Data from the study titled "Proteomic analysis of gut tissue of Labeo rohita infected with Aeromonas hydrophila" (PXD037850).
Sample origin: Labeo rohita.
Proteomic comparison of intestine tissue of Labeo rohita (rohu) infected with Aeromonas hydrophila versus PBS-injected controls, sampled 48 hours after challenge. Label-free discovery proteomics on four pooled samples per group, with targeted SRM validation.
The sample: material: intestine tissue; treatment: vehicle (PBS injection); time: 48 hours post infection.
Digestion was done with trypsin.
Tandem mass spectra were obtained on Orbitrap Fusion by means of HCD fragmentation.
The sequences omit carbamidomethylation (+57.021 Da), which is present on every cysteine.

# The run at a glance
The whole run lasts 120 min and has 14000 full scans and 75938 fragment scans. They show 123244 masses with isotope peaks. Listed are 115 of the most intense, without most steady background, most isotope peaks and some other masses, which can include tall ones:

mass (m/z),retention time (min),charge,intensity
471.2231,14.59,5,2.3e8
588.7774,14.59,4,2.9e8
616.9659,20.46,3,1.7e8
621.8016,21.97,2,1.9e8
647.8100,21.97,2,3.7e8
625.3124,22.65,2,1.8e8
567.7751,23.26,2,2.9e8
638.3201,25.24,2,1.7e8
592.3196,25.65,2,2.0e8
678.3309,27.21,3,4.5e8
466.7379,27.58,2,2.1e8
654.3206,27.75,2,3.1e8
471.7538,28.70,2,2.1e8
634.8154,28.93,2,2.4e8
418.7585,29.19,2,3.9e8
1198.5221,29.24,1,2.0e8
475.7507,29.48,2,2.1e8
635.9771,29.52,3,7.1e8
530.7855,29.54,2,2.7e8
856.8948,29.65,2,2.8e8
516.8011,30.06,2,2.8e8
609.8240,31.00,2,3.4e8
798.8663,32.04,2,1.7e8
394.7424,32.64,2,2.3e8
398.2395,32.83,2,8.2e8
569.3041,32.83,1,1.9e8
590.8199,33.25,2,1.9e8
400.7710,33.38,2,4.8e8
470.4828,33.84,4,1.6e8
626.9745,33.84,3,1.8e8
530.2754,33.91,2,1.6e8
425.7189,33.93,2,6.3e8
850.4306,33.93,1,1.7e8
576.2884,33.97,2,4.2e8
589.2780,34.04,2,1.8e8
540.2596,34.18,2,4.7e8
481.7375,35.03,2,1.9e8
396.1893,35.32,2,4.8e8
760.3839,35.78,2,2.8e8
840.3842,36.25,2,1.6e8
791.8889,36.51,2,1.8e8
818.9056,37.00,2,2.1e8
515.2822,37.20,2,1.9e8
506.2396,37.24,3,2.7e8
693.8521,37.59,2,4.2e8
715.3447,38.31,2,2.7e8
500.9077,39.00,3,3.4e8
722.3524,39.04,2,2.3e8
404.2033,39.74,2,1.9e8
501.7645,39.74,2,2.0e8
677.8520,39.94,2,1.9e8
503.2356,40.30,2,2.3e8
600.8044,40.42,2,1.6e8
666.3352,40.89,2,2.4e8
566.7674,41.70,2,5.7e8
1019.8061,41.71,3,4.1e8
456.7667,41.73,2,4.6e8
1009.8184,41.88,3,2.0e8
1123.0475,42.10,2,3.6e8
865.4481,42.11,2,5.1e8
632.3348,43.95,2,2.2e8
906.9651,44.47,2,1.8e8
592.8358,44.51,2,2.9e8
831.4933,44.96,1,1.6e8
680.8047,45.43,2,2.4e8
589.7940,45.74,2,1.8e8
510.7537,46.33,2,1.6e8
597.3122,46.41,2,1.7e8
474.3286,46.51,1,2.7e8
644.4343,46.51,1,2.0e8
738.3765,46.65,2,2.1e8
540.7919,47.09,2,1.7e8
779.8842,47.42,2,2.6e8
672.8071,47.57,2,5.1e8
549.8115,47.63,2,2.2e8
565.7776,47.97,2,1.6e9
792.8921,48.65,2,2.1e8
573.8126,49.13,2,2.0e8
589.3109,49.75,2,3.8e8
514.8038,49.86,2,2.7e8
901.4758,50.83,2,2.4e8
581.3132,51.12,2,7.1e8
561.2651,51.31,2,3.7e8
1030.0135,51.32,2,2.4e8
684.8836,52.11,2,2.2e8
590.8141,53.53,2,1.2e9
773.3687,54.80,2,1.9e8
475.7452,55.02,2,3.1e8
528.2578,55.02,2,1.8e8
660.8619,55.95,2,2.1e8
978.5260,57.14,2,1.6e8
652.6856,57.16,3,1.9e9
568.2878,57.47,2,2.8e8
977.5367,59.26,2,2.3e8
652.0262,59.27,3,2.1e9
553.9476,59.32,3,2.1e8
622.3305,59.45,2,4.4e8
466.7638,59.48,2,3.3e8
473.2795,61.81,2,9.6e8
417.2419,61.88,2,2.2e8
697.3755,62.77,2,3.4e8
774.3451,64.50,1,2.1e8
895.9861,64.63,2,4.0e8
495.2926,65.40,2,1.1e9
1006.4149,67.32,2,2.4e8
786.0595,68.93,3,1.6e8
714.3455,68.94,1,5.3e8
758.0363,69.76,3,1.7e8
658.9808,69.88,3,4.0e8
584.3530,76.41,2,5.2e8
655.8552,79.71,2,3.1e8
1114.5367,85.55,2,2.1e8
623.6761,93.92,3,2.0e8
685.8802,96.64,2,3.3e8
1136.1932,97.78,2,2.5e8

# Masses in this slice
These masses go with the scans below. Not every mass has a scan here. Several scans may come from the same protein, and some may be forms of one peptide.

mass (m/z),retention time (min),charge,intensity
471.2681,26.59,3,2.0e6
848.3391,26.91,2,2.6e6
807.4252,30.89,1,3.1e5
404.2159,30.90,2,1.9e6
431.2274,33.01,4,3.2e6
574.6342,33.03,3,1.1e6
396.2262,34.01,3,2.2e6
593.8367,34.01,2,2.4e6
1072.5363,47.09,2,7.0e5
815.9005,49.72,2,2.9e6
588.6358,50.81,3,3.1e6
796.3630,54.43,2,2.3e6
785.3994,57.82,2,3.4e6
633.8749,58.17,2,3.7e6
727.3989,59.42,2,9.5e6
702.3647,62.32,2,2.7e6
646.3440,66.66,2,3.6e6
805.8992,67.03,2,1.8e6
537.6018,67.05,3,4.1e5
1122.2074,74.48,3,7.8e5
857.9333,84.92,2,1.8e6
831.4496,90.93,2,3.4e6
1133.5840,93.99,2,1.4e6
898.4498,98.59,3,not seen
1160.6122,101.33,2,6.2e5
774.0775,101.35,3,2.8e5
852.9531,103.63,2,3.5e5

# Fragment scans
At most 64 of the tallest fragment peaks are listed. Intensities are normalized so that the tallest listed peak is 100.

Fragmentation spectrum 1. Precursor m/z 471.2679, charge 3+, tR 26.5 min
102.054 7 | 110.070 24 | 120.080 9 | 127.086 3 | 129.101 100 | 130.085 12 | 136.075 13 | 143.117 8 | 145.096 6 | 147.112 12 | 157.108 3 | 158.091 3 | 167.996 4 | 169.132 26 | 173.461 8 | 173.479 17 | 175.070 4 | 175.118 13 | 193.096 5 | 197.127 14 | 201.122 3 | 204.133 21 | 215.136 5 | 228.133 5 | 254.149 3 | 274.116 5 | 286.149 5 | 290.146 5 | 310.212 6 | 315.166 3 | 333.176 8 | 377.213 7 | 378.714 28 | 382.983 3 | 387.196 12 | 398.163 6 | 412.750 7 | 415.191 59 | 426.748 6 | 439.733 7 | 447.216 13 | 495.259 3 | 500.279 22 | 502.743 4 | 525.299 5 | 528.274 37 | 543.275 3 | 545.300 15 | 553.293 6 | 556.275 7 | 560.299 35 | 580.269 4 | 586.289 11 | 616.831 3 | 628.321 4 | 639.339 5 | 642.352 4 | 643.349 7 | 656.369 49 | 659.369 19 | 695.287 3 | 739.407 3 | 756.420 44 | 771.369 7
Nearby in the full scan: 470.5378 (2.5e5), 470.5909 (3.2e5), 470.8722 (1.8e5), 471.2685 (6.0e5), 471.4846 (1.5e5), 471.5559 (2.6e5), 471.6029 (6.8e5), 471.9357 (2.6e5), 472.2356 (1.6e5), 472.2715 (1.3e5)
ID: REEIKPVLNEGK
Confidence: 0.99
From: Filamin-B (H4Q32_023159, A0ABQ8M7X5)
Matched peaks: 147.11 -> y1, 204.13 -> y2, 333.18 -> y3, 447.22 -> y4, 560.30 -> y5, 659.37 -> y6, 756.42 -> y7, 378.71 -> y7++, 286.15 -> b2, 415.19 -> b3, 528.27 -> b4, 656.37 -> b5, 377.21 -> b6++, 426.75 -> b7++, 129.10 -> y1-H2O, 130.09 -> y1-NH3, 315.17 -> y3-H2O, 543.28 -> y5-NH3, 398.16 -> b3-NH3, 639.34 -> b5-NH3, 387.20 -> a3, 500.28 -> a4, 169.13 -> int. PV-CO, 197.13 -> int. PV, 228.13 -> int. LN, 310.21 -> int. PVL, 553.29 -> int. PVLNE, 102.05 -> imm E

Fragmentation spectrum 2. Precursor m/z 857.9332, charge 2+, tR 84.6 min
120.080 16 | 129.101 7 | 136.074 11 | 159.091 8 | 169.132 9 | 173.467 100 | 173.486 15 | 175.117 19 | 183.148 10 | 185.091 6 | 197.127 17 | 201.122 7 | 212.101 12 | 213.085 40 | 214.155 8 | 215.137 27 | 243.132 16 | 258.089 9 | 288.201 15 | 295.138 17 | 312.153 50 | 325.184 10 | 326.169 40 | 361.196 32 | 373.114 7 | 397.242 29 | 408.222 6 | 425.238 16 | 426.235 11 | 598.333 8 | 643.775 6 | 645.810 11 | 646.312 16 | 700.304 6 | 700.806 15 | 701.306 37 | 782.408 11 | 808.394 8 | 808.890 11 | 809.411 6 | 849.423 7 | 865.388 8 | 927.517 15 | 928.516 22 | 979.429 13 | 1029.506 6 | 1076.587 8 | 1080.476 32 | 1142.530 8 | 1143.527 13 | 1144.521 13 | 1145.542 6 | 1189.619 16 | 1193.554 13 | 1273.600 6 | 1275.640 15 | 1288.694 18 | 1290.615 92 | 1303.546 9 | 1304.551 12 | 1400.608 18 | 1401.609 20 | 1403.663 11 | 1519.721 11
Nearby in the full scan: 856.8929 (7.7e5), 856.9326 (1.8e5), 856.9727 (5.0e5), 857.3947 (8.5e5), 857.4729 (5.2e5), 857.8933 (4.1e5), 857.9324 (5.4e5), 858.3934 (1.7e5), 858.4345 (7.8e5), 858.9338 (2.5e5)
ID: VPDLPITNFNQDWR
Confidence: 0.99
From: Filamin-B (H4Q32_023159, A0ABQ8M7X5)
Matched peaks: 175.12 -> y1, 361.20 -> y2, 865.39 -> y6, 979.43 -> y7, 1080.48 -> y8, 1193.55 -> y9, 1290.62 -> y10, 645.81 -> y10++, 808.39 -> y13++, 197.13 -> b2, 312.15 -> b3, 425.24 -> b4, 700.30 -> y5-H2O, 169.13 -> a2, 397.24 -> a4, 326.17 -> int. PDL, 120.08 -> imm F, 159.09 -> imm W, 646.31 -> y10++ M+1, 808.89 -> y13++ M+1

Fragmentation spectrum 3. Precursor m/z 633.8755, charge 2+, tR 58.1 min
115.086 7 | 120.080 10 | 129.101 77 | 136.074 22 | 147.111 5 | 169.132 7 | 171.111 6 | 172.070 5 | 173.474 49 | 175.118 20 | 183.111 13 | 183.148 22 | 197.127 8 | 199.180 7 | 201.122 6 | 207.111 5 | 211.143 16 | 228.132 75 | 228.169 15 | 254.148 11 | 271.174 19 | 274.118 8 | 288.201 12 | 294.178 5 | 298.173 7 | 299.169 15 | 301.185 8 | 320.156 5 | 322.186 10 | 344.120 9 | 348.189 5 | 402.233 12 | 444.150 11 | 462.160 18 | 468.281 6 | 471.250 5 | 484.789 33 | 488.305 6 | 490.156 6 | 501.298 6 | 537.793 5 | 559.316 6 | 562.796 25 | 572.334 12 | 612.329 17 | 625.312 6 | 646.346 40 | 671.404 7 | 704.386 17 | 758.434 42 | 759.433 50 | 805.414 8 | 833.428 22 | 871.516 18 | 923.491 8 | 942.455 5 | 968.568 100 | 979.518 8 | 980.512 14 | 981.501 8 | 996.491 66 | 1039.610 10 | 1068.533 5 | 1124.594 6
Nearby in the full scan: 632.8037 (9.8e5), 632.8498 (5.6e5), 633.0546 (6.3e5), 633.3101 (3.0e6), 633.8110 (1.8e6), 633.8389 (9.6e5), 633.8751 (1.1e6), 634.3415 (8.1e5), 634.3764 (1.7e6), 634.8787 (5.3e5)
ID: AGVAPLSVAVTGPK
Confidence: 0.99
From: Filamin-B (H4Q32_023159, A0ABQ8M7X5)
Matched peaks: 147.11 -> y1, 301.19 -> y3, 402.23 -> y4, 501.30 -> y5, 572.33 -> y6, 671.40 -> y7, 758.43 -> y8, 871.52 -> y9, 968.57 -> y10, 484.79 -> y10++, 1039.61 -> y11, 228.13 -> b3, 299.17 -> b4, 129.10 -> y1-H2O, 271.17 -> a4, 298.17 -> int. PLS, 468.28 -> int. PLSVA
Probably co-isolated: DGNGYISAAELR, charge 2, m/z 633.31; its peaks: 175.12 -> y1, 288.20 -> y2, 344.12 -> b4, 559.32 -> y5, 646.35 -> y6, 759.43 -> y7, 979.52 -> y9

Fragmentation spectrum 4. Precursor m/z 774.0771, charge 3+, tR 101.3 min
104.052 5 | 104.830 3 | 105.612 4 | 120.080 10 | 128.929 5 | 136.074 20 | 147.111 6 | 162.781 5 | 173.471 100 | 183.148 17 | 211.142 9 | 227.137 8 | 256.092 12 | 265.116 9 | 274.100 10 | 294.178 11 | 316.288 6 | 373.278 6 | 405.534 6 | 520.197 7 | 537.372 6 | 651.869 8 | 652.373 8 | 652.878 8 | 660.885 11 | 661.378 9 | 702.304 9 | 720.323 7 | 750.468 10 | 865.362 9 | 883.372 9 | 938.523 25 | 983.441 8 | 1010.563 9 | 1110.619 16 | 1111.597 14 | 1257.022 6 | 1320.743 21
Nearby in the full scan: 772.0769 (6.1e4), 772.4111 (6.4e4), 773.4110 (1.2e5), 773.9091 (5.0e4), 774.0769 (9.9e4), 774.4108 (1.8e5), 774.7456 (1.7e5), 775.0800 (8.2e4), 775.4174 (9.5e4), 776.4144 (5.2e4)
ID: DGTYTVTYVPLTAGMYTLLLK
Confidence: 0.90
From: Filamin-B (H4Q32_023159, A0ABQ8M7X5)
Matched peaks: 147.11 -> y1, 373.28 -> y3, 750.47 -> y6, 938.52 -> y8, 1110.62 -> y10, 1320.74 -> y12, 660.89 -> y12++, 274.10 -> b3, 651.87 -> y12-H2O++, 652.37 -> y12-NH3++, 256.09 -> b3-H2O, 520.20 -> b5-H2O, 720.32 -> b7-H2O, 883.37 -> b8-H2O, 183.15 -> int. PL-CO, 211.14 -> int. PL, 265.12 -> int. TY, 104.05 -> imm M, 136.07 -> imm Y, 652.88 -> y12-NH3++ M+1

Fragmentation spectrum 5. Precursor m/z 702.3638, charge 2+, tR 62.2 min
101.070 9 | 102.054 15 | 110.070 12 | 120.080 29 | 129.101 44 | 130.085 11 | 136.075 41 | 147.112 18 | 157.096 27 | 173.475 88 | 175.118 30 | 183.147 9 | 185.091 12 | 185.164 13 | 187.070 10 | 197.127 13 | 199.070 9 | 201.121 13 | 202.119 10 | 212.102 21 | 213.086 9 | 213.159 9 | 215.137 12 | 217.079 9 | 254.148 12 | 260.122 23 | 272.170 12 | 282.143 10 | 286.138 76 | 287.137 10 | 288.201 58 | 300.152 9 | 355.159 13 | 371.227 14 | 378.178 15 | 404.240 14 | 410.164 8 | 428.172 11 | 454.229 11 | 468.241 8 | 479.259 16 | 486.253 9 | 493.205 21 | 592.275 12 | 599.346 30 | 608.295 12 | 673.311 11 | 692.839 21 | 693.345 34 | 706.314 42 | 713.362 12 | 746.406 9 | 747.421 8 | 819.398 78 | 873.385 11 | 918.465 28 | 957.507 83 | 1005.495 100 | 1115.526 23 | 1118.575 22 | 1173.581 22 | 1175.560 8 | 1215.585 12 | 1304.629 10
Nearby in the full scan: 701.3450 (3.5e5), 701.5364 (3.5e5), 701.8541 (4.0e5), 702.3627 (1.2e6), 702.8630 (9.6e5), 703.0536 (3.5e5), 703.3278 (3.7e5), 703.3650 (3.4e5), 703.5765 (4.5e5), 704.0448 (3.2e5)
ID: VGEISVLNVDCAK
Confidence: 0.99
From: Filamin-B (H4Q32_023159, A0ABQ8M7X5)
Matched peaks: 147.11 -> y1, 378.18 -> y3, 493.21 -> y4, 592.28 -> y5, 706.31 -> y6, 819.40 -> y7, 918.47 -> y8, 1005.50 -> y9, 1118.58 -> y10, 1304.63 -> y12, 157.10 -> b2, 286.14 -> b3, 486.25 -> b5, 130.09 -> y1-NH3, 201.12 -> y2-NH3, 468.24 -> b5-H2O, 129.10 -> a2, 693.35 -> precursor-H2O++, 185.16 -> int. VL-CO, 187.07 -> int. GE, 213.16 -> int. VL, 282.14 -> int. GEI-H2O, 300.15 -> int. GEI, 102.05 -> imm E

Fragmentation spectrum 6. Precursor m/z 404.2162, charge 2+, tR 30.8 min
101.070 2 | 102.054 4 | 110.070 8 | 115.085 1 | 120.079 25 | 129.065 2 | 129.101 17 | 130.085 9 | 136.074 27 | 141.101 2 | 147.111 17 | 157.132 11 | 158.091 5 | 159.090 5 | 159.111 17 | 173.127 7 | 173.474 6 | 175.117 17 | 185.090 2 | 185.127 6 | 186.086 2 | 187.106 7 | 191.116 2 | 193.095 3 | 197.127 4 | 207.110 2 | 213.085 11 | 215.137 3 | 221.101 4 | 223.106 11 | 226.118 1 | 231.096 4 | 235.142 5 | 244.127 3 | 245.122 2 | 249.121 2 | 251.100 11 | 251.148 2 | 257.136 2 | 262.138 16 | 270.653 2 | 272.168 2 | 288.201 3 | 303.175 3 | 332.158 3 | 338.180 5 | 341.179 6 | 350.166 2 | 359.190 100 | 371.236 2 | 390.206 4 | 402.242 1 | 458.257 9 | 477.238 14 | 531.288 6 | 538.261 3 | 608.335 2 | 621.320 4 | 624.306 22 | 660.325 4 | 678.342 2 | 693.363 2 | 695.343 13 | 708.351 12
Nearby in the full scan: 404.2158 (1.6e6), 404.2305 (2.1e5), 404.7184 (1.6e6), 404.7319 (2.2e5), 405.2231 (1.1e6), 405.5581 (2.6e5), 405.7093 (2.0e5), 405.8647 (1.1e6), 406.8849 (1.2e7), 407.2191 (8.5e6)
ID: VSYVPDK
Confidence: 0.99
From: Filamin-B (H4Q32_023159, A0ABQ8M7X5)
Matched peaks: 147.11 -> y1, 262.14 -> y2, 359.19 -> y3, 458.26 -> y4, 621.32 -> y5, 708.35 -> y6, 187.11 -> b2, 350.17 -> b3, 129.10 -> y1-H2O, 130.09 -> y1-NH3, 244.13 -> y2-H2O, 341.18 -> y3-H2O, 332.16 -> b3-H2O, 159.11 -> a2, 185.09 -> int. PD-CO, 197.13 -> int. VP, 213.09 -> int. PD, 223.11 -> int. SY-CO, 251.10 -> int. SY, 136.07 -> imm Y

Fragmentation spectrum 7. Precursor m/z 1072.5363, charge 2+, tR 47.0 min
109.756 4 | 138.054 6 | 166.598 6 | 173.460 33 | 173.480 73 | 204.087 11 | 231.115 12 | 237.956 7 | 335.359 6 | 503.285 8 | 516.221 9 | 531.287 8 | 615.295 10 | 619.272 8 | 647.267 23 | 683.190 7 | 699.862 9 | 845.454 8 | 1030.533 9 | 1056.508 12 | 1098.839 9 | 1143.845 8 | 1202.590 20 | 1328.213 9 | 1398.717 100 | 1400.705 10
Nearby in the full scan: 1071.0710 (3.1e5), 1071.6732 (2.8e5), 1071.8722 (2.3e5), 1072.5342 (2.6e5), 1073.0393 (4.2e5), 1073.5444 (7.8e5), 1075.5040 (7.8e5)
ID: VMATDEVPVTQQQSVQQQK
Confidence: 0.90
From: Filamin-B (H4Q32_023159, A0ABQ8M7X5)
Matched peaks: 531.29 -> y4, 845.45 -> y7, 1202.59 -> y10, 1398.72 -> y12, 699.86 -> y12++, 231.12 -> b2, 647.27 -> b6, 619.27 -> a6

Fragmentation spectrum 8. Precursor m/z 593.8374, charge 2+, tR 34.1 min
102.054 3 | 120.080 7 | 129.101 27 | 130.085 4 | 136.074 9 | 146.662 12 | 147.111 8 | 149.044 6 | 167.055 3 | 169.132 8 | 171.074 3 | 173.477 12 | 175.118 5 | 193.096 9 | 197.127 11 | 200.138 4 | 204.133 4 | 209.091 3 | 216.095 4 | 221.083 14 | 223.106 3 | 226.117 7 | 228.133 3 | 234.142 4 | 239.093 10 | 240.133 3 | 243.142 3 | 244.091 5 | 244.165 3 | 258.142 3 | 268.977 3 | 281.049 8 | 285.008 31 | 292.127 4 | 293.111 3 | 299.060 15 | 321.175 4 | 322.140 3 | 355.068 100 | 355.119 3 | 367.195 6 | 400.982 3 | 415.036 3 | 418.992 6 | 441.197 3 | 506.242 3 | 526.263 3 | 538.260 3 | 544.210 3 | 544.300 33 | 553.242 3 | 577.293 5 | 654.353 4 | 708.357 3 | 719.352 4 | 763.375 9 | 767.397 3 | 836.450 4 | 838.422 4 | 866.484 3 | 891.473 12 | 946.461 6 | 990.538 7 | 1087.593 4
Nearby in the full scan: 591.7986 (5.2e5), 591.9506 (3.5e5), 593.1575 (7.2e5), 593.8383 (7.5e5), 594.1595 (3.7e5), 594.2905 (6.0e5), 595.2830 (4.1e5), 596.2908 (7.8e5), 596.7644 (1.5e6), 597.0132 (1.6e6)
ID: VPVKDVIDSSK
Confidence: 0.99
From: Filamin-B (H4Q32_023159, A0ABQ8M7X5)
Matched peaks: 147.11 -> y1, 234.14 -> y2, 321.18 -> y3, 763.38 -> y7, 891.47 -> y8, 990.54 -> y9, 1087.59 -> y10, 544.30 -> y10++, 197.13 -> b2, 866.48 -> b8, 129.10 -> y1-H2O, 130.09 -> y1-NH3, 169.13 -> a2

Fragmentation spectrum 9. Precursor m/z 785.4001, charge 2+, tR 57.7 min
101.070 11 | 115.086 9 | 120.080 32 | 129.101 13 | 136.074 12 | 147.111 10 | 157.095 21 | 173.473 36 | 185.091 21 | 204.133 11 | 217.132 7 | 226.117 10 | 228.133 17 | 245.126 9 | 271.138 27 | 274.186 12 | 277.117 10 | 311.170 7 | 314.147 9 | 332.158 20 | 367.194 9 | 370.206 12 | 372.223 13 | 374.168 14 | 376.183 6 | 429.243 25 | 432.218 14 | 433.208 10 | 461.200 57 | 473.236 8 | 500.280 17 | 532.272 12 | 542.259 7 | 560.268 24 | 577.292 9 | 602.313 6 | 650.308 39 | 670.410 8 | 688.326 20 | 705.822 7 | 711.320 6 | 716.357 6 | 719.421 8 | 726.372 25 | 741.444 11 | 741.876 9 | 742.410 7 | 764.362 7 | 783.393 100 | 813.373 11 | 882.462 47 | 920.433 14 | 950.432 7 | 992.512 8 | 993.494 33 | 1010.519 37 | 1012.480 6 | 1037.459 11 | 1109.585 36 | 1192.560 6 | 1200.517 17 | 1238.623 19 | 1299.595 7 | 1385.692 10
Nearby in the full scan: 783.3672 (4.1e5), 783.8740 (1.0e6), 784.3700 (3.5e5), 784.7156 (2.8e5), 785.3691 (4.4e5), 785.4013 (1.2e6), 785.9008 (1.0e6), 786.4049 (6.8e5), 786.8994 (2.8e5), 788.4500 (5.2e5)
ID: SPFEVQVGPEAGPQK
Confidence: 0.99
From: Filamin-B (H4Q32_023159, A0ABQ8M7X5)
Matched peaks: 147.11 -> y1, 372.22 -> y3, 429.24 -> y4, 500.28 -> y5, 726.37 -> y7, 783.39 -> y8, 882.46 -> y9, 1010.52 -> y10, 1109.59 -> y11, 1238.62 -> y12, 1385.69 -> y13, 741.88 -> y14++, 185.09 -> b2, 332.16 -> b3, 461.20 -> b4, 560.27 -> b5, 688.33 -> b6, 129.10 -> y1-H2O, 992.51 -> y10-H2O, 993.49 -> y10-NH3, 314.15 -> b3-H2O, 542.26 -> b5-H2O, 157.10 -> a2, 433.21 -> a4, 532.27 -> a5, 217.13 -> int. PF-CO, 226.12 -> int. PQ, 228.13 -> int. VQ, 245.13 -> int. PF, 277.12 -> int. FE, 374.17 -> int. PFE, 376.18 -> int. FEV, 473.24 -> int. PFEV, 101.07 -> imm Q, 120.08 -> imm F

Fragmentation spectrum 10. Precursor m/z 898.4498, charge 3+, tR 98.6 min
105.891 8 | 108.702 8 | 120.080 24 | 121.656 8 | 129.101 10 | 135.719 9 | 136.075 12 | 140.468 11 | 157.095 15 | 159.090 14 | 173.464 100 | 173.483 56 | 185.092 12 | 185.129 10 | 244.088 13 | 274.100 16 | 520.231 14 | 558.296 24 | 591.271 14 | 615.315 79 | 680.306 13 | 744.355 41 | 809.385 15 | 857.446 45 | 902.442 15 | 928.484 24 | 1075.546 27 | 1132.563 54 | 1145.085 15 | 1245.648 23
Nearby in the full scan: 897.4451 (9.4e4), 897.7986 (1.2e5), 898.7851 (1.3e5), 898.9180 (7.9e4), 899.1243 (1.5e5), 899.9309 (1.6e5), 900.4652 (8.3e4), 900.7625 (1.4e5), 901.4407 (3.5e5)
ID: SADFVAESIGTDVGVLGFAIEGPSQAR
Confidence: 0.90
From: Filamin-B (H4Q32_023159, A0ABQ8M7X5)
Matched peaks: 558.30 -> y5, 615.32 -> y6, 744.36 -> y7, 857.45 -> y8, 928.48 -> y9, 1075.55 -> y10, 1132.56 -> y11, 1245.65 -> y12, 274.10 -> b3, 520.23 -> b5, 591.27 -> b6, 129.10 -> int. VG-CO, 157.10 -> int. VG, 185.09 -> int. PS, 120.08 -> imm F

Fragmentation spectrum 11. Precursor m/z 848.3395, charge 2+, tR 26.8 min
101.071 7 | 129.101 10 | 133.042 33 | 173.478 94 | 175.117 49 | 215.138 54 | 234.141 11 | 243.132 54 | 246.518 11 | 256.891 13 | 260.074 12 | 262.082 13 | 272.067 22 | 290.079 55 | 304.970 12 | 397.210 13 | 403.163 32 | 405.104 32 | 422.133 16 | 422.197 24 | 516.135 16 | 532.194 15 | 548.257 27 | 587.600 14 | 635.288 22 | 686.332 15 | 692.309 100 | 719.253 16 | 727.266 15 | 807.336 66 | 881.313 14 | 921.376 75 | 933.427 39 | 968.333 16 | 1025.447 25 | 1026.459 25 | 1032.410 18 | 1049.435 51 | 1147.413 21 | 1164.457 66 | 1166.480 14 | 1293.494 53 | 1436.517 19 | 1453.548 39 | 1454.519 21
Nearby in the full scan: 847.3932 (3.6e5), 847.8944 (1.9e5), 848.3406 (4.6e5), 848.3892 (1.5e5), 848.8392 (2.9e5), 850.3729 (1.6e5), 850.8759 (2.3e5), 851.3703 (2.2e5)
ID: IECEDQNDGSCNVR
Confidence: 0.99
From: Filamin-B (H4Q32_023159, A0ABQ8M7X5)
Matched peaks: 175.12 -> y1, 548.26 -> y4, 635.29 -> y5, 692.31 -> y6, 807.34 -> y7, 921.38 -> y8, 1049.44 -> y9, 1164.46 -> y10, 1293.49 -> y11, 727.27 -> y12++, 243.13 -> b2, 403.16 -> b3, 1032.41 -> y9-NH3, 1436.52 -> y12-NH3, 215.14 -> a2, 262.08 -> int. EC-CO, 272.07 -> int. EC-H2O, 290.08 -> int. EC, 405.10 -> int. CED, 101.07 -> imm Q, 133.04 -> imm C(cam)

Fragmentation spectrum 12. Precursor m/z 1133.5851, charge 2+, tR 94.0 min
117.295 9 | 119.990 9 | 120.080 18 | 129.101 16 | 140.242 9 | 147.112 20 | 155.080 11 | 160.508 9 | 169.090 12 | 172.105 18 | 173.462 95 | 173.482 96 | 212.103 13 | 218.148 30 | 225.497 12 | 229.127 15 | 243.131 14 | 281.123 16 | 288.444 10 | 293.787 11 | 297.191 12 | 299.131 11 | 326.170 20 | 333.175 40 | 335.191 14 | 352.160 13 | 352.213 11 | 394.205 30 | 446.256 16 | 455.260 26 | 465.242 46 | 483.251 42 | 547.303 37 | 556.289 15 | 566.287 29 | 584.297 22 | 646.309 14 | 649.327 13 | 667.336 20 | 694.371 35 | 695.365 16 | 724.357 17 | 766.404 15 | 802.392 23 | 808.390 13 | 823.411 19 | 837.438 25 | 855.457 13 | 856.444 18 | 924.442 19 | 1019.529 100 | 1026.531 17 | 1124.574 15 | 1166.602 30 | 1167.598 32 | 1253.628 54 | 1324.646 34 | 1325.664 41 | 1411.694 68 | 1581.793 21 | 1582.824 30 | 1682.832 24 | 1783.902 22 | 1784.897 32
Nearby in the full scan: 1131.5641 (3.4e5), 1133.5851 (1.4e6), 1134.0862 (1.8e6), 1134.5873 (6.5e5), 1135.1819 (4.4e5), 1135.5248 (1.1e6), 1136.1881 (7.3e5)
ID: ASGPGLTTGLSASFPVEFTIDAK
Confidence: 0.99
From: Filamin-B (H4Q32_023159, A0ABQ8M7X5)
Matched peaks: 147.11 -> y1, 218.15 -> y2, 333.18 -> y3, 446.26 -> y4, 547.30 -> y5, 694.37 -> y6, 823.41 -> y7, 1019.53 -> y9, 1166.60 -> y10, 1253.63 -> y11, 1411.69 -> y13, 1581.79 -> y15, 1682.83 -> y16, 1783.90 -> y17, 483.25 -> b6, 584.30 -> b7, 855.46 -> b10, 129.10 -> y1-H2O, 352.16 -> b5-H2O, 465.24 -> b6-H2O, 566.29 -> b7-H2O, 667.34 -> b8-H2O, 724.36 -> b9-H2O, 837.44 -> b10-H2O, 455.26 -> a6, 1124.57 -> precursor-H2O++, 155.08 -> int. GP, 212.10 -> int. GPG, 299.13 -> int. SGPG, 326.17 -> int. PVE, 120.08 -> imm F, 1167.60 -> y10 M+1, 1784.90 -> y17 M+1

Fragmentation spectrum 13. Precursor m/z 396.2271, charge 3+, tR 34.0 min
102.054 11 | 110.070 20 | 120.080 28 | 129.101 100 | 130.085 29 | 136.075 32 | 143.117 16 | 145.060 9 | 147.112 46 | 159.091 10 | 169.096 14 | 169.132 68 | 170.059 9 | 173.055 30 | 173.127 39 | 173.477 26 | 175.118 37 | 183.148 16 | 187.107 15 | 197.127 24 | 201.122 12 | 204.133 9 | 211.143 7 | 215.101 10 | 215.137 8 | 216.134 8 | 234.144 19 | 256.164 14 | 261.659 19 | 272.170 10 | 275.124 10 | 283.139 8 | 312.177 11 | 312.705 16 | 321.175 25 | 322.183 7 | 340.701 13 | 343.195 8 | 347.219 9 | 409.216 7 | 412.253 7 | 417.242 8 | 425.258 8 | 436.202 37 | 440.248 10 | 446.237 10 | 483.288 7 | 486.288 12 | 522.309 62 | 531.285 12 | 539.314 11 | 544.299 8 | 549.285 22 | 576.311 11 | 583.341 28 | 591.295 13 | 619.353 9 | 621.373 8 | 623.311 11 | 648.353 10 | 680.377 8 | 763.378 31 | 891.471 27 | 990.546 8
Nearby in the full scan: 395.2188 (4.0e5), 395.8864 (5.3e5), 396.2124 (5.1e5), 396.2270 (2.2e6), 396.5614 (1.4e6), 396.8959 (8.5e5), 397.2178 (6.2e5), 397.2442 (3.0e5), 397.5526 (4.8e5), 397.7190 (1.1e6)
The same neutral mass as scan 8, in a different charge state and at about the same time. Recurring here: that scan's b2, y1, y2, y3, y7, y8, y9 and y10++.
ID: VPVKDVIDSSK
Confidence: 0.99
From: Filamin-B (H4Q32_023159, A0ABQ8M7X5)
Matched peaks: 147.11 -> y1, 234.14 -> y2, 321.18 -> y3, 436.20 -> y4, 549.29 -> y5, 648.35 -> y6, 763.38 -> y7, 891.47 -> y8, 446.24 -> y8++, 990.55 -> y9, 544.30 -> y10++, 197.13 -> b2, 539.31 -> b5, 129.10 -> y1-H2O, 130.09 -> y1-NH3, 216.13 -> y2-H2O, 204.13 -> b4-NH3++, 169.13 -> a2, 343.20 -> int. VKD, 440.25 -> int. PVKD

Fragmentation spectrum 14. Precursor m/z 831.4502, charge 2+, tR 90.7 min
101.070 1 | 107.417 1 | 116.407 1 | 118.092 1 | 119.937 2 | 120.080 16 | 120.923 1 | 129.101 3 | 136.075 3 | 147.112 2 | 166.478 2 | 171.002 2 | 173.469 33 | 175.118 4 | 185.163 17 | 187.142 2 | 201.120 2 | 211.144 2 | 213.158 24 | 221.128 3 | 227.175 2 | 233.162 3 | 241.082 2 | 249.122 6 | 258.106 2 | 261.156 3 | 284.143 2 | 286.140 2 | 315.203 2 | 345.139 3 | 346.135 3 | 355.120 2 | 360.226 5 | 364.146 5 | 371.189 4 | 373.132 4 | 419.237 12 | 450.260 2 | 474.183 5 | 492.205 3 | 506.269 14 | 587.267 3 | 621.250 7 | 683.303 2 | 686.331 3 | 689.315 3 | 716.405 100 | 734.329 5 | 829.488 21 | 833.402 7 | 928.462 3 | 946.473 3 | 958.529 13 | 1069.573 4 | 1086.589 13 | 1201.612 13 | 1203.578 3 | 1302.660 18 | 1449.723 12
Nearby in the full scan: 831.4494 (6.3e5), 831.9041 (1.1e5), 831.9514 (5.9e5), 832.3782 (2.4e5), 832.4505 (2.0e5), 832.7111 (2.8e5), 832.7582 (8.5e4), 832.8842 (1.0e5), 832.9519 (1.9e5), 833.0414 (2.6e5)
ID: VLFTDQEIPISPFR
Confidence: 0.99
From: Filamin-B (H4Q32_023159, A0ABQ8M7X5)
Matched peaks: 175.12 -> y1, 419.24 -> y3, 506.27 -> y4, 716.41 -> y6, 829.49 -> y7, 958.53 -> y8, 1086.59 -> y9, 1201.61 -> y10, 1302.66 -> y11, 1449.72 -> y12, 213.16 -> b2, 360.23 -> b3, 833.40 -> b7, 946.47 -> b8, 185.16 -> a2, 201.12 -> int. IS, 211.14 -> int. IP, 221.13 -> int. FT-CO, 233.16 -> int. LF-CO, 249.12 -> int. FT, 258.11 -> int. QE, 261.16 -> int. LF, 345.14 -> int. TDQ, 346.14 -> int. FTD-H2O, 355.12 -> int. DQE-H2O, 364.15 -> int. FTD, 371.19 -> int. QEI, 373.13 -> int. DQE, 474.18 -> int. TDQE, 492.21 -> int. FTDQ, 101.07 -> imm Q, 120.08 -> imm F

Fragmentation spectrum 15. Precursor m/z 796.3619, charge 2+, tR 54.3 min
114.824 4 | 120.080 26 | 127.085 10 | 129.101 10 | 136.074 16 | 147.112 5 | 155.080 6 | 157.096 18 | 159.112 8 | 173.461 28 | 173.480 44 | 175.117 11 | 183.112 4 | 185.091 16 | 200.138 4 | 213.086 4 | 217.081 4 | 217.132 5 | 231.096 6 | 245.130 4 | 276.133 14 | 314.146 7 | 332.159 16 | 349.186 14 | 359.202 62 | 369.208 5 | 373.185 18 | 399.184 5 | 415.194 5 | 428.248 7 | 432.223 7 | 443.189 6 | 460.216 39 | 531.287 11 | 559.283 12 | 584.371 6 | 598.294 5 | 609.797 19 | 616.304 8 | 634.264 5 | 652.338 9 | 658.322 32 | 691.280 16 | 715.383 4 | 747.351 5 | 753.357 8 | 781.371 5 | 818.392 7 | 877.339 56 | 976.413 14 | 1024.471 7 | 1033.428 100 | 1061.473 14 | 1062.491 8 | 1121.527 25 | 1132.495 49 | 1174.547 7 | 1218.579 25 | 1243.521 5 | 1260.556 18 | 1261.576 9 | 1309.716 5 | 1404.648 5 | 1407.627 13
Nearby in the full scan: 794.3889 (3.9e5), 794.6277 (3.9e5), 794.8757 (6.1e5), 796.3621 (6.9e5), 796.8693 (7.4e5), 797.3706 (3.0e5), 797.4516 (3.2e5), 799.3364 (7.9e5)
ID: SPFQVGVGEGCDPSR
Confidence: 0.99
From: Filamin-B (H4Q32_023159, A0ABQ8M7X5)
Matched peaks: 175.12 -> y1, 359.20 -> y3, 634.26 -> y5, 691.28 -> y6, 877.34 -> y8, 976.41 -> y9, 1033.43 -> y10, 1132.50 -> y11, 1260.56 -> y12, 1407.63 -> y13, 185.09 -> b2, 332.16 -> b3, 460.22 -> b4, 559.28 -> b5, 616.30 -> b6, 1243.52 -> y12-NH3, 314.15 -> b3-H2O, 443.19 -> b4-NH3, 598.29 -> b6-H2O, 157.10 -> a2, 432.22 -> a4, 531.29 -> a5, 213.09 -> int. DP, 276.13 -> int. FQ, 373.19 -> int. PFQ, 120.08 -> imm F

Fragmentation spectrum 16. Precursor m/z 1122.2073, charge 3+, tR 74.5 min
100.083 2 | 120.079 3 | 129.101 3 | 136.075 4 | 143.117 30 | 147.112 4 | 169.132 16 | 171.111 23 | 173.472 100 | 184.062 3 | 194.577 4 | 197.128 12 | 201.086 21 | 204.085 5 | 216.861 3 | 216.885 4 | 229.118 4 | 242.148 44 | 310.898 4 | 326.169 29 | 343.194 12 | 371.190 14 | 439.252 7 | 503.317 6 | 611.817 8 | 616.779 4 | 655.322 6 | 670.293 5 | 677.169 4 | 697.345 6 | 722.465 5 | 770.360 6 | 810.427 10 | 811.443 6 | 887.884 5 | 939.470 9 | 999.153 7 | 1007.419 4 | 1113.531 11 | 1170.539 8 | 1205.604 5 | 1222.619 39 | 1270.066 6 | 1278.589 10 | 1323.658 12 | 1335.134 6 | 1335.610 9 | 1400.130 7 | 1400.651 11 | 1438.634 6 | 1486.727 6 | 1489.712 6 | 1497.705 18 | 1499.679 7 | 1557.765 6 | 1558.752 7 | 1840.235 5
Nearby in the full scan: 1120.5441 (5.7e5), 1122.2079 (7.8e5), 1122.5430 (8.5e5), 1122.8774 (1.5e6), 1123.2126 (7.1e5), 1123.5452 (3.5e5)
ID: GIAEPVEITDN(+0.98)GDGTHTVAYTPSVEGSYSVAVK
Confidence: 0.45
From: Filamin-B (H4Q32_023159, A0ABQ8M7X5), if the peptide is right
Matched peaks: 147.11 -> y1, 503.32 -> y5, 810.43 -> y8, 939.47 -> y9, 1222.62 -> y12, 611.82 -> y12++, 1323.66 -> y13, 1486.73 -> y14, 1557.77 -> y15, 1170.54 -> y23++, 1278.59 -> y25++, 1335.13 -> y26++, 1497.71 -> y29++, 171.11 -> b2, 242.15 -> b3, 371.19 -> b4, 129.10 -> y1-H2O, 1205.60 -> y12-NH3, 1270.07 -> y25-NH3++, 143.12 -> a2, 343.19 -> a4, 169.13 -> int. PV-CO, 197.13 -> int. PV, 201.09 -> int. AE, 229.12 -> int. VE, 326.17 -> int. EPV, 439.25 -> int. PVEI, 655.32 -> int. PVEITD, 136.08 -> imm Y

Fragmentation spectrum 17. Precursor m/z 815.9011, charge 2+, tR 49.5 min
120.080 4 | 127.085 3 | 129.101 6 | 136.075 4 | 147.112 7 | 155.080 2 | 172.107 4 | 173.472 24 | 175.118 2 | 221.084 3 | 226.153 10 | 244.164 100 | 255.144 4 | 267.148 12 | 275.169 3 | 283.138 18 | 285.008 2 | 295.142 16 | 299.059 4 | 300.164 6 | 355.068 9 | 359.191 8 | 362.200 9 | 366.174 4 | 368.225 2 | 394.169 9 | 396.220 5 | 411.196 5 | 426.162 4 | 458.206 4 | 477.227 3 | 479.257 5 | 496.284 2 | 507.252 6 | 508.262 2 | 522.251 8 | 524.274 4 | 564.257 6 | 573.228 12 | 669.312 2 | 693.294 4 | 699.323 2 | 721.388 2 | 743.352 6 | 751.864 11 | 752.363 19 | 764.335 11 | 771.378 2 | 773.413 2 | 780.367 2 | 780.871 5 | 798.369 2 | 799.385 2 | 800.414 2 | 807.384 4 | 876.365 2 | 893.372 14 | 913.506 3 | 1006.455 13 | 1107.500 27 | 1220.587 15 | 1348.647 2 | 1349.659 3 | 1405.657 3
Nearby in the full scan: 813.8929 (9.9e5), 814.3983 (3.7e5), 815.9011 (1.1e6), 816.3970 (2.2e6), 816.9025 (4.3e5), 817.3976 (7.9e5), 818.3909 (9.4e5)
ID: AGPGQLTLEAESDSGAK
Confidence: 0.99
From: Filamin-B (H4Q32_023159, A0ABQ8M7X5)
Matched peaks: 147.11 -> y1, 275.17 -> y3, 362.20 -> y4, 477.23 -> y5, 564.26 -> y6, 693.29 -> y7, 764.34 -> y8, 893.37 -> y9, 1006.46 -> y10, 1107.50 -> y11, 1220.59 -> y12, 1348.65 -> y13, 1405.66 -> y14, 751.86 -> y15++, 780.37 -> y16++, 283.14 -> b4, 411.20 -> b5, 524.27 -> b6, 129.10 -> y1-H2O, 876.37 -> y9-NH3, 743.35 -> y15-NH3++, 771.38 -> y16-H2O++, 394.17 -> b5-NH3, 507.25 -> b6-NH3, 721.39 -> b8-NH3, 255.14 -> a4, 496.28 -> a6, 807.38 -> precursor-NH3++, 396.22 -> int. PGQL, 752.36 -> y15++ M+1, 1349.66 -> y13 M+1

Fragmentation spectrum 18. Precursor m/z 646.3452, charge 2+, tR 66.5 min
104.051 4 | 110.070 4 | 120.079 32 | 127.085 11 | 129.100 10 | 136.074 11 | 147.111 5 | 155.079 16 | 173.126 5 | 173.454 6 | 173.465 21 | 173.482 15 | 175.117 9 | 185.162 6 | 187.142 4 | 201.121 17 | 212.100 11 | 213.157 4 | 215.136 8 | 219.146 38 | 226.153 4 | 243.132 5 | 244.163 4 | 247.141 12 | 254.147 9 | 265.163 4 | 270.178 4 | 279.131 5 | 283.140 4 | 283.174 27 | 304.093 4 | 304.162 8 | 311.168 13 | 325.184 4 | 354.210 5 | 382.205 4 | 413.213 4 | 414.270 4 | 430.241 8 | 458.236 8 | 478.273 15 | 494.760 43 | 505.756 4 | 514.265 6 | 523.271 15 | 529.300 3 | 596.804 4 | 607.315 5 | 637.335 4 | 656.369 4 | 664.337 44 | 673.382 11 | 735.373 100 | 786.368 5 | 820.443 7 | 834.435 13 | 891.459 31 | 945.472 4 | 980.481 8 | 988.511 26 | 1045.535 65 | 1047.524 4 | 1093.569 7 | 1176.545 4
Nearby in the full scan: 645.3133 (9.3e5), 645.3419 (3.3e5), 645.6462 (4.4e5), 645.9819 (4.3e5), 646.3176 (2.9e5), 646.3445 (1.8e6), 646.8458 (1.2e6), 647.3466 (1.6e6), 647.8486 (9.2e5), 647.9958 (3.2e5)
ID: VFGPGVAGEGVFR
Confidence: 0.99
From: Filamin-B (H4Q32_023159, A0ABQ8M7X5)
Matched peaks: 175.12 -> y1, 478.27 -> y4, 607.32 -> y5, 664.34 -> y6, 735.37 -> y7, 834.44 -> y8, 891.46 -> y9, 988.51 -> y10, 494.76 -> y10++, 1045.54 -> y11, 523.27 -> y11++, 596.80 -> y12++, 247.14 -> b2, 304.16 -> b3, 458.24 -> b5, 514.27 -> y11-H2O++, 219.15 -> a2, 430.24 -> a5, 637.34 -> precursor-H2O++, 127.09 -> int. GP-CO, 155.08 -> int. GP, 212.10 -> int. GPG, 254.15 -> int. PGV, 311.17 -> int. GPGV, 325.18 -> int. PGVA, 382.21 -> int. PGVAG, 120.08 -> imm F

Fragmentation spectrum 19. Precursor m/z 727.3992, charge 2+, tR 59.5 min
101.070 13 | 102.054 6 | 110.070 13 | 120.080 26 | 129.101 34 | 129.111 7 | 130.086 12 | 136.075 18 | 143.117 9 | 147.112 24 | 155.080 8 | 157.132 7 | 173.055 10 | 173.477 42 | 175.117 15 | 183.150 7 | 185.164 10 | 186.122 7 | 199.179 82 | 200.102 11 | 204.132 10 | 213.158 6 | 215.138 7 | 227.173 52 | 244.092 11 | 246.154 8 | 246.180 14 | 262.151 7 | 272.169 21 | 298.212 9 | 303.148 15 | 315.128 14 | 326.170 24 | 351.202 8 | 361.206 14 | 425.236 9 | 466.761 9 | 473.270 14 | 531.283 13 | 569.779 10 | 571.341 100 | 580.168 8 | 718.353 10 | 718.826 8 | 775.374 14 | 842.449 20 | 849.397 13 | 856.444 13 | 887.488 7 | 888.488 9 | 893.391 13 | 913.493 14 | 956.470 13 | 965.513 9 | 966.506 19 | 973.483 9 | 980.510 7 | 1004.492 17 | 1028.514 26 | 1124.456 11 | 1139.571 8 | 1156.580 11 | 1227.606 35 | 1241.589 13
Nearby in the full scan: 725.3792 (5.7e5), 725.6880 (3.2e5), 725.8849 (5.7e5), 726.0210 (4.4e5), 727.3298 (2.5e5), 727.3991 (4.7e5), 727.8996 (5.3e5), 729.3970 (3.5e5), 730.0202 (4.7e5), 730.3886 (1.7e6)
ID: IIAQDADGVPIDVK
Confidence: 0.99
From: Filamin-B (H4Q32_023159, A0ABQ8M7X5)
Matched peaks: 147.11 -> y1, 246.18 -> y2, 361.21 -> y3, 571.34 -> y5, 842.45 -> y8, 913.49 -> y9, 1028.51 -> y10, 1156.58 -> y11, 1227.61 -> y12, 227.17 -> b2, 298.21 -> b3, 980.51 -> b10, 129.10 -> y1-H2O, 130.09 -> y1-NH3, 569.78 -> y11-H2O++, 199.18 -> a2, 173.06 -> int. DG, 200.10 -> int. AQ, 244.09 -> int. QD, 315.13 -> int. AQD, 326.17 -> int. PID, 425.24 -> int. VPID, 101.07 -> imm Q

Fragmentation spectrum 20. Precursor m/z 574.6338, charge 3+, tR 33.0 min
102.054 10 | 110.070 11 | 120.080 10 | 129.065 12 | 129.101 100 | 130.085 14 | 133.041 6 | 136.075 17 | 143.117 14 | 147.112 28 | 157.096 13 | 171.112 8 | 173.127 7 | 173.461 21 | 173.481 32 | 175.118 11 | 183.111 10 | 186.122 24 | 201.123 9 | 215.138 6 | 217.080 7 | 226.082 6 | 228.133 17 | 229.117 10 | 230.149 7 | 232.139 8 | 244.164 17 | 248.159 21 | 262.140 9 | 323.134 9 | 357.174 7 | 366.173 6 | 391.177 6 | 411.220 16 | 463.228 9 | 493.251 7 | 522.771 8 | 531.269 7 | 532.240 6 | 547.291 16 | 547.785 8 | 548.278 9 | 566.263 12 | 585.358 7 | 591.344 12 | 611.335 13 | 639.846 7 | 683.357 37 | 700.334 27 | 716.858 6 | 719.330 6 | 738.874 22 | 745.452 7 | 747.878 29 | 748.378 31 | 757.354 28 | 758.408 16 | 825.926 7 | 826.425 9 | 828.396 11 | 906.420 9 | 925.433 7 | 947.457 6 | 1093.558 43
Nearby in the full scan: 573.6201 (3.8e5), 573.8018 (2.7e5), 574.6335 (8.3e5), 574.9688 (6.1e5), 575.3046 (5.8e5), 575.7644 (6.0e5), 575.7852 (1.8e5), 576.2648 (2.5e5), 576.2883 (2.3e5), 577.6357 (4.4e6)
ID: AGVESGKPTHFTVYTK
Confidence: 0.99
From: Filamin-B (H4Q32_023159, A0ABQ8M7X5)
Matched peaks: 147.11 -> y1, 248.16 -> y2, 411.22 -> y3, 611.34 -> y5, 758.41 -> y6, 1093.56 -> y9, 547.29 -> y9++, 639.85 -> y11++, 683.36 -> y12++, 747.88 -> y13++, 825.93 -> y15++, 129.07 -> b2, 228.13 -> b3, 357.17 -> b4, 129.10 -> y1-H2O, 130.09 -> y1-NH3, 230.15 -> y2-H2O, 738.87 -> y13-H2O++, 947.46 -> b10-NH3, 102.05 -> imm E, 110.07 -> imm H, 120.08 -> imm F, 136.08 -> imm Y, 748.38 -> y13++ M+1, 826.43 -> y15++ M+1

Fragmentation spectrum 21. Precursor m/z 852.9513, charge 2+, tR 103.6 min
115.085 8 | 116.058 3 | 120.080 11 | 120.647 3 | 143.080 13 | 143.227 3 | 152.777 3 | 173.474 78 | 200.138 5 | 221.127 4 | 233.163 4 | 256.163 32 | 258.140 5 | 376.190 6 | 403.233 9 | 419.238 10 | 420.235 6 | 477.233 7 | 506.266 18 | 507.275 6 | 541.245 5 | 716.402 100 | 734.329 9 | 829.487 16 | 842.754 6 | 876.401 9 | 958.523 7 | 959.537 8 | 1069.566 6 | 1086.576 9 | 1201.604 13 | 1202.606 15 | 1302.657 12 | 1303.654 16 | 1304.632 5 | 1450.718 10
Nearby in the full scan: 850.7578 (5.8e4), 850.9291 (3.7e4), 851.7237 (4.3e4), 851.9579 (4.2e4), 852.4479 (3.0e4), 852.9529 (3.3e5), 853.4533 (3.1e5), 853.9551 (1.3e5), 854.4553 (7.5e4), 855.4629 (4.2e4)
Relative to scan 14, this peptide measures about 43.00 Da heavier. The peaks in common include scan 14's y3, y4, y6, y7, y8, y9, y10 and y11. Shifted by that mass: scan 14's b2 to 256.16, b3 to 403.23, b7 to 876.40.
ID: (+43.01)-VLFTDQEIPISPFR
Confidence: 0.90
From: Filamin-B (H4Q32_023159, A0ABQ8M7X5)
Matched peaks: 419.24 -> y3, 506.27 -> y4, 716.40 -> y6, 829.49 -> y7, 958.52 -> y8, 1086.58 -> y9, 1201.60 -> y10, 1302.66 -> y11, 143.08 -> b1, 256.16 -> b2, 403.23 -> b3, 876.40 -> b7, 1069.57 -> y9-NH3, 115.09 -> a1, 477.23 -> int. LFTD, 120.08 -> imm F, 1202.61 -> y10 M+1, 1303.65 -> y11 M+1

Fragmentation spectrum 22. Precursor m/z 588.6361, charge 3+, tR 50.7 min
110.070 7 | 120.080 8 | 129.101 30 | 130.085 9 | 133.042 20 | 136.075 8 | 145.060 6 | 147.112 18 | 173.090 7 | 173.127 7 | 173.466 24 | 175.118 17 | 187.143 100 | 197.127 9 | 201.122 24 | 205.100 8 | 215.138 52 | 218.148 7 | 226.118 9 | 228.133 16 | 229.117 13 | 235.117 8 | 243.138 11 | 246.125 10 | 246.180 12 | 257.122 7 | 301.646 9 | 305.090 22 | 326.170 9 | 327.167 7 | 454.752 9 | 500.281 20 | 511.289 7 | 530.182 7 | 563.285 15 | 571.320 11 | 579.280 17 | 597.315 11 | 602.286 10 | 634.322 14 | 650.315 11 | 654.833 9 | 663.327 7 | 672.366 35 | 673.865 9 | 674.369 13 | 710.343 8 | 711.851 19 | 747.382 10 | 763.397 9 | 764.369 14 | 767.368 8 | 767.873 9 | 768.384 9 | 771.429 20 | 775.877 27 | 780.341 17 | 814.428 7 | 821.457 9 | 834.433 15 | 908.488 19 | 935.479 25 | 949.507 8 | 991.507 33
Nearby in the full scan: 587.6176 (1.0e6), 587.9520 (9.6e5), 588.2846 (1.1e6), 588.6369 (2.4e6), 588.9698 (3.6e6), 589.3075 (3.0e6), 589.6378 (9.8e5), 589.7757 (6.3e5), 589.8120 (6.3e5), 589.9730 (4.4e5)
ID: DLLPHEEADRLNDVK
Confidence: 0.85
From: Calcium uniporter protein (ROHU_019903, A0A498N0B1)
Matched peaks: 147.11 -> y1, 246.18 -> y2, 663.33 -> y11++, 711.85 -> y12++, 768.38 -> y13++, 229.12 -> b2, 129.10 -> y1-H2O, 130.09 -> y1-NH3, 201.12 -> a2, 110.07 -> imm H
Probably co-isolated: EITALAPSTM(+15.99)K, charge 2, m/z 589.31; its peaks: 579.28 -> y5, 650.32 -> y6, 763.40 -> y7, 834.43 -> y8, 935.48 -> y9

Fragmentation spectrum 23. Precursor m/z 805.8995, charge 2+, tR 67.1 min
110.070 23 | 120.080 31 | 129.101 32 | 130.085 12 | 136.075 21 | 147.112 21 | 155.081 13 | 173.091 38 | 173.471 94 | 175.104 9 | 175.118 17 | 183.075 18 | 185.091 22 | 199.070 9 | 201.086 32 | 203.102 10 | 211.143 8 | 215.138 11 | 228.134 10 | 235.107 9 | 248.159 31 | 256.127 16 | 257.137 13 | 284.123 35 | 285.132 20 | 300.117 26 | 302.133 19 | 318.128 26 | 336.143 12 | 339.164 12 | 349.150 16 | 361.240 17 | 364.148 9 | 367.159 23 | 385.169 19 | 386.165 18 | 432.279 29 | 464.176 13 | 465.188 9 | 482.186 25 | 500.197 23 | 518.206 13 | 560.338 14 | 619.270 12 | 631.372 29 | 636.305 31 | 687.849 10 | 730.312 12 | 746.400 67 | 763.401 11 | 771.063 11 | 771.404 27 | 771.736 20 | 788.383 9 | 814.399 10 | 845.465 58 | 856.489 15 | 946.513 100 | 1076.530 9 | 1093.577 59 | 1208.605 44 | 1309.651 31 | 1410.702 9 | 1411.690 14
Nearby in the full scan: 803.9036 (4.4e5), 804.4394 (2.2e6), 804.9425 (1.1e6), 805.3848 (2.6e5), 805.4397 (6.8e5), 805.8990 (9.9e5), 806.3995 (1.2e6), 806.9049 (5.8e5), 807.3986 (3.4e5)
ID: EATTDFTVDAQALTK
Confidence: 0.99
From: Filamin-B (H4Q32_023159, A0ABQ8M7X5)
Matched peaks: 147.11 -> y1, 248.16 -> y2, 361.24 -> y3, 432.28 -> y4, 560.34 -> y5, 631.37 -> y6, 746.40 -> y7, 845.47 -> y8, 946.51 -> y9, 1093.58 -> y10, 1208.61 -> y11, 1309.65 -> y12, 1410.70 -> y13, 201.09 -> b2, 302.13 -> b3, 518.21 -> b5, 129.10 -> y1-H2O, 130.09 -> y1-NH3, 183.08 -> b2-H2O, 284.12 -> b3-H2O, 385.17 -> b4-H2O, 500.20 -> b5-H2O, 173.09 -> a2, 185.09 -> int. TT-H2O, 203.10 -> int. TT, 215.14 -> int. LT, 300.12 -> int. TTD-H2O, 318.13 -> int. TTD, 364.15 -> int. TDF, 386.17 -> int. DAQA, 120.08 -> imm F

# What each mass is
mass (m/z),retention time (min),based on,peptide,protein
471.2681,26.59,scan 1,REEIKPVLNEGK,Filamin-B (A0ABQ8M7X5)
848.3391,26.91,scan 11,IECEDQNDGSCNVR,Filamin-B (A0ABQ8M7X5)
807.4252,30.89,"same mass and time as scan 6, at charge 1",VSYVPDK,Filamin-B (A0ABQ8M7X5)
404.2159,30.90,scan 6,VSYVPDK,Filamin-B (A0ABQ8M7X5)
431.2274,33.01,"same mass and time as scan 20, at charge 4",AGVESGKPTHFTVYTK,Filamin-B (A0ABQ8M7X5)
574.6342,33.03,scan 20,AGVESGKPTHFTVYTK,Filamin-B (A0ABQ8M7X5)
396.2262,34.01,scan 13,VPVKDVIDSSK,Filamin-B (A0ABQ8M7X5)
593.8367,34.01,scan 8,VPVKDVIDSSK,Filamin-B (A0ABQ8M7X5)
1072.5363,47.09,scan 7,VMATDEVPVTQQQSVQQQK,Filamin-B (A0ABQ8M7X5)
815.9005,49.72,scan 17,AGPGQLTLEAESDSGAK,Filamin-B (A0ABQ8M7X5)
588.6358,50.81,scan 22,DLLPHEEADRLNDVK,Calcium uniporter protein (A0A498N0B1)
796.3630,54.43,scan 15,SPFQVGVGEGCDPSR,Filamin-B (A0ABQ8M7X5)
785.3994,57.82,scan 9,SPFEVQVGPEAGPQK,Filamin-B (A0ABQ8M7X5)
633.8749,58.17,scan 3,AGVAPLSVAVTGPK,Filamin-B (A0ABQ8M7X5)
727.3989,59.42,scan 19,IIAQDADGVPIDVK,Filamin-B (A0ABQ8M7X5)
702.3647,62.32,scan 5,VGEISVLNVDCAK,Filamin-B (A0ABQ8M7X5)
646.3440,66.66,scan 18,VFGPGVAGEGVFR,Filamin-B (A0ABQ8M7X5)
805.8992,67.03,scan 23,EATTDFTVDAQALTK,Filamin-B (A0ABQ8M7X5)
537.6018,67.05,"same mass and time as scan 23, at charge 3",EATTDFTVDAQALTK,Filamin-B (A0ABQ8M7X5)
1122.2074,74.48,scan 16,GIAEPVEITDN(+0.98)GDGTHTVAYTPSVEGSYSVAVK (only a guess),"Filamin-B (A0ABQ8M7X5), if the peptide is right"
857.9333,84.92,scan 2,VPDLPITNFNQDWR,Filamin-B (A0ABQ8M7X5)
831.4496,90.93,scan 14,VLFTDQEIPISPFR,Filamin-B (A0ABQ8M7X5)
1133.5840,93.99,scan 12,ASGPGLTTGLSASFPVEFTIDAK,Filamin-B (A0ABQ8M7X5)
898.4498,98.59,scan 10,SADFVAESIGTDVGVLGFAIEGPSQAR,Filamin-B (A0ABQ8M7X5)
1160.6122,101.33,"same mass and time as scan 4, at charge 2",DGTYTVTYVPLTAGMYTLLLK,Filamin-B (A0ABQ8M7X5)
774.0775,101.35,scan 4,DGTYTVTYVPLTAGMYTLLLK,Filamin-B (A0ABQ8M7X5)
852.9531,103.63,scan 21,(+43.01)-VLFTDQEIPISPFR,Filamin-B (A0ABQ8M7X5)

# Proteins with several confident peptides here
- Scans 1, 2, 3, 4, 5, 6, 7, 8, 9, 10, 11, 12, 13, 14, 15, 17, 18, 19, 20, 21 and 23: 19 peptides of Filamin-B (H4Q32_023159, A0ABQ8M7X5). These scans cover residues 108-121, 255-266, 486-500, 516-556, 631-644, 772-785, 807-822, 1097-1126, 1136-1156, 1182-1209, 1265-1279, 1356-1366, 1393-1406, 1465-1487, 1520-1526 and 1644-1662 of its 2501 residues. Scan 16 may belong here too.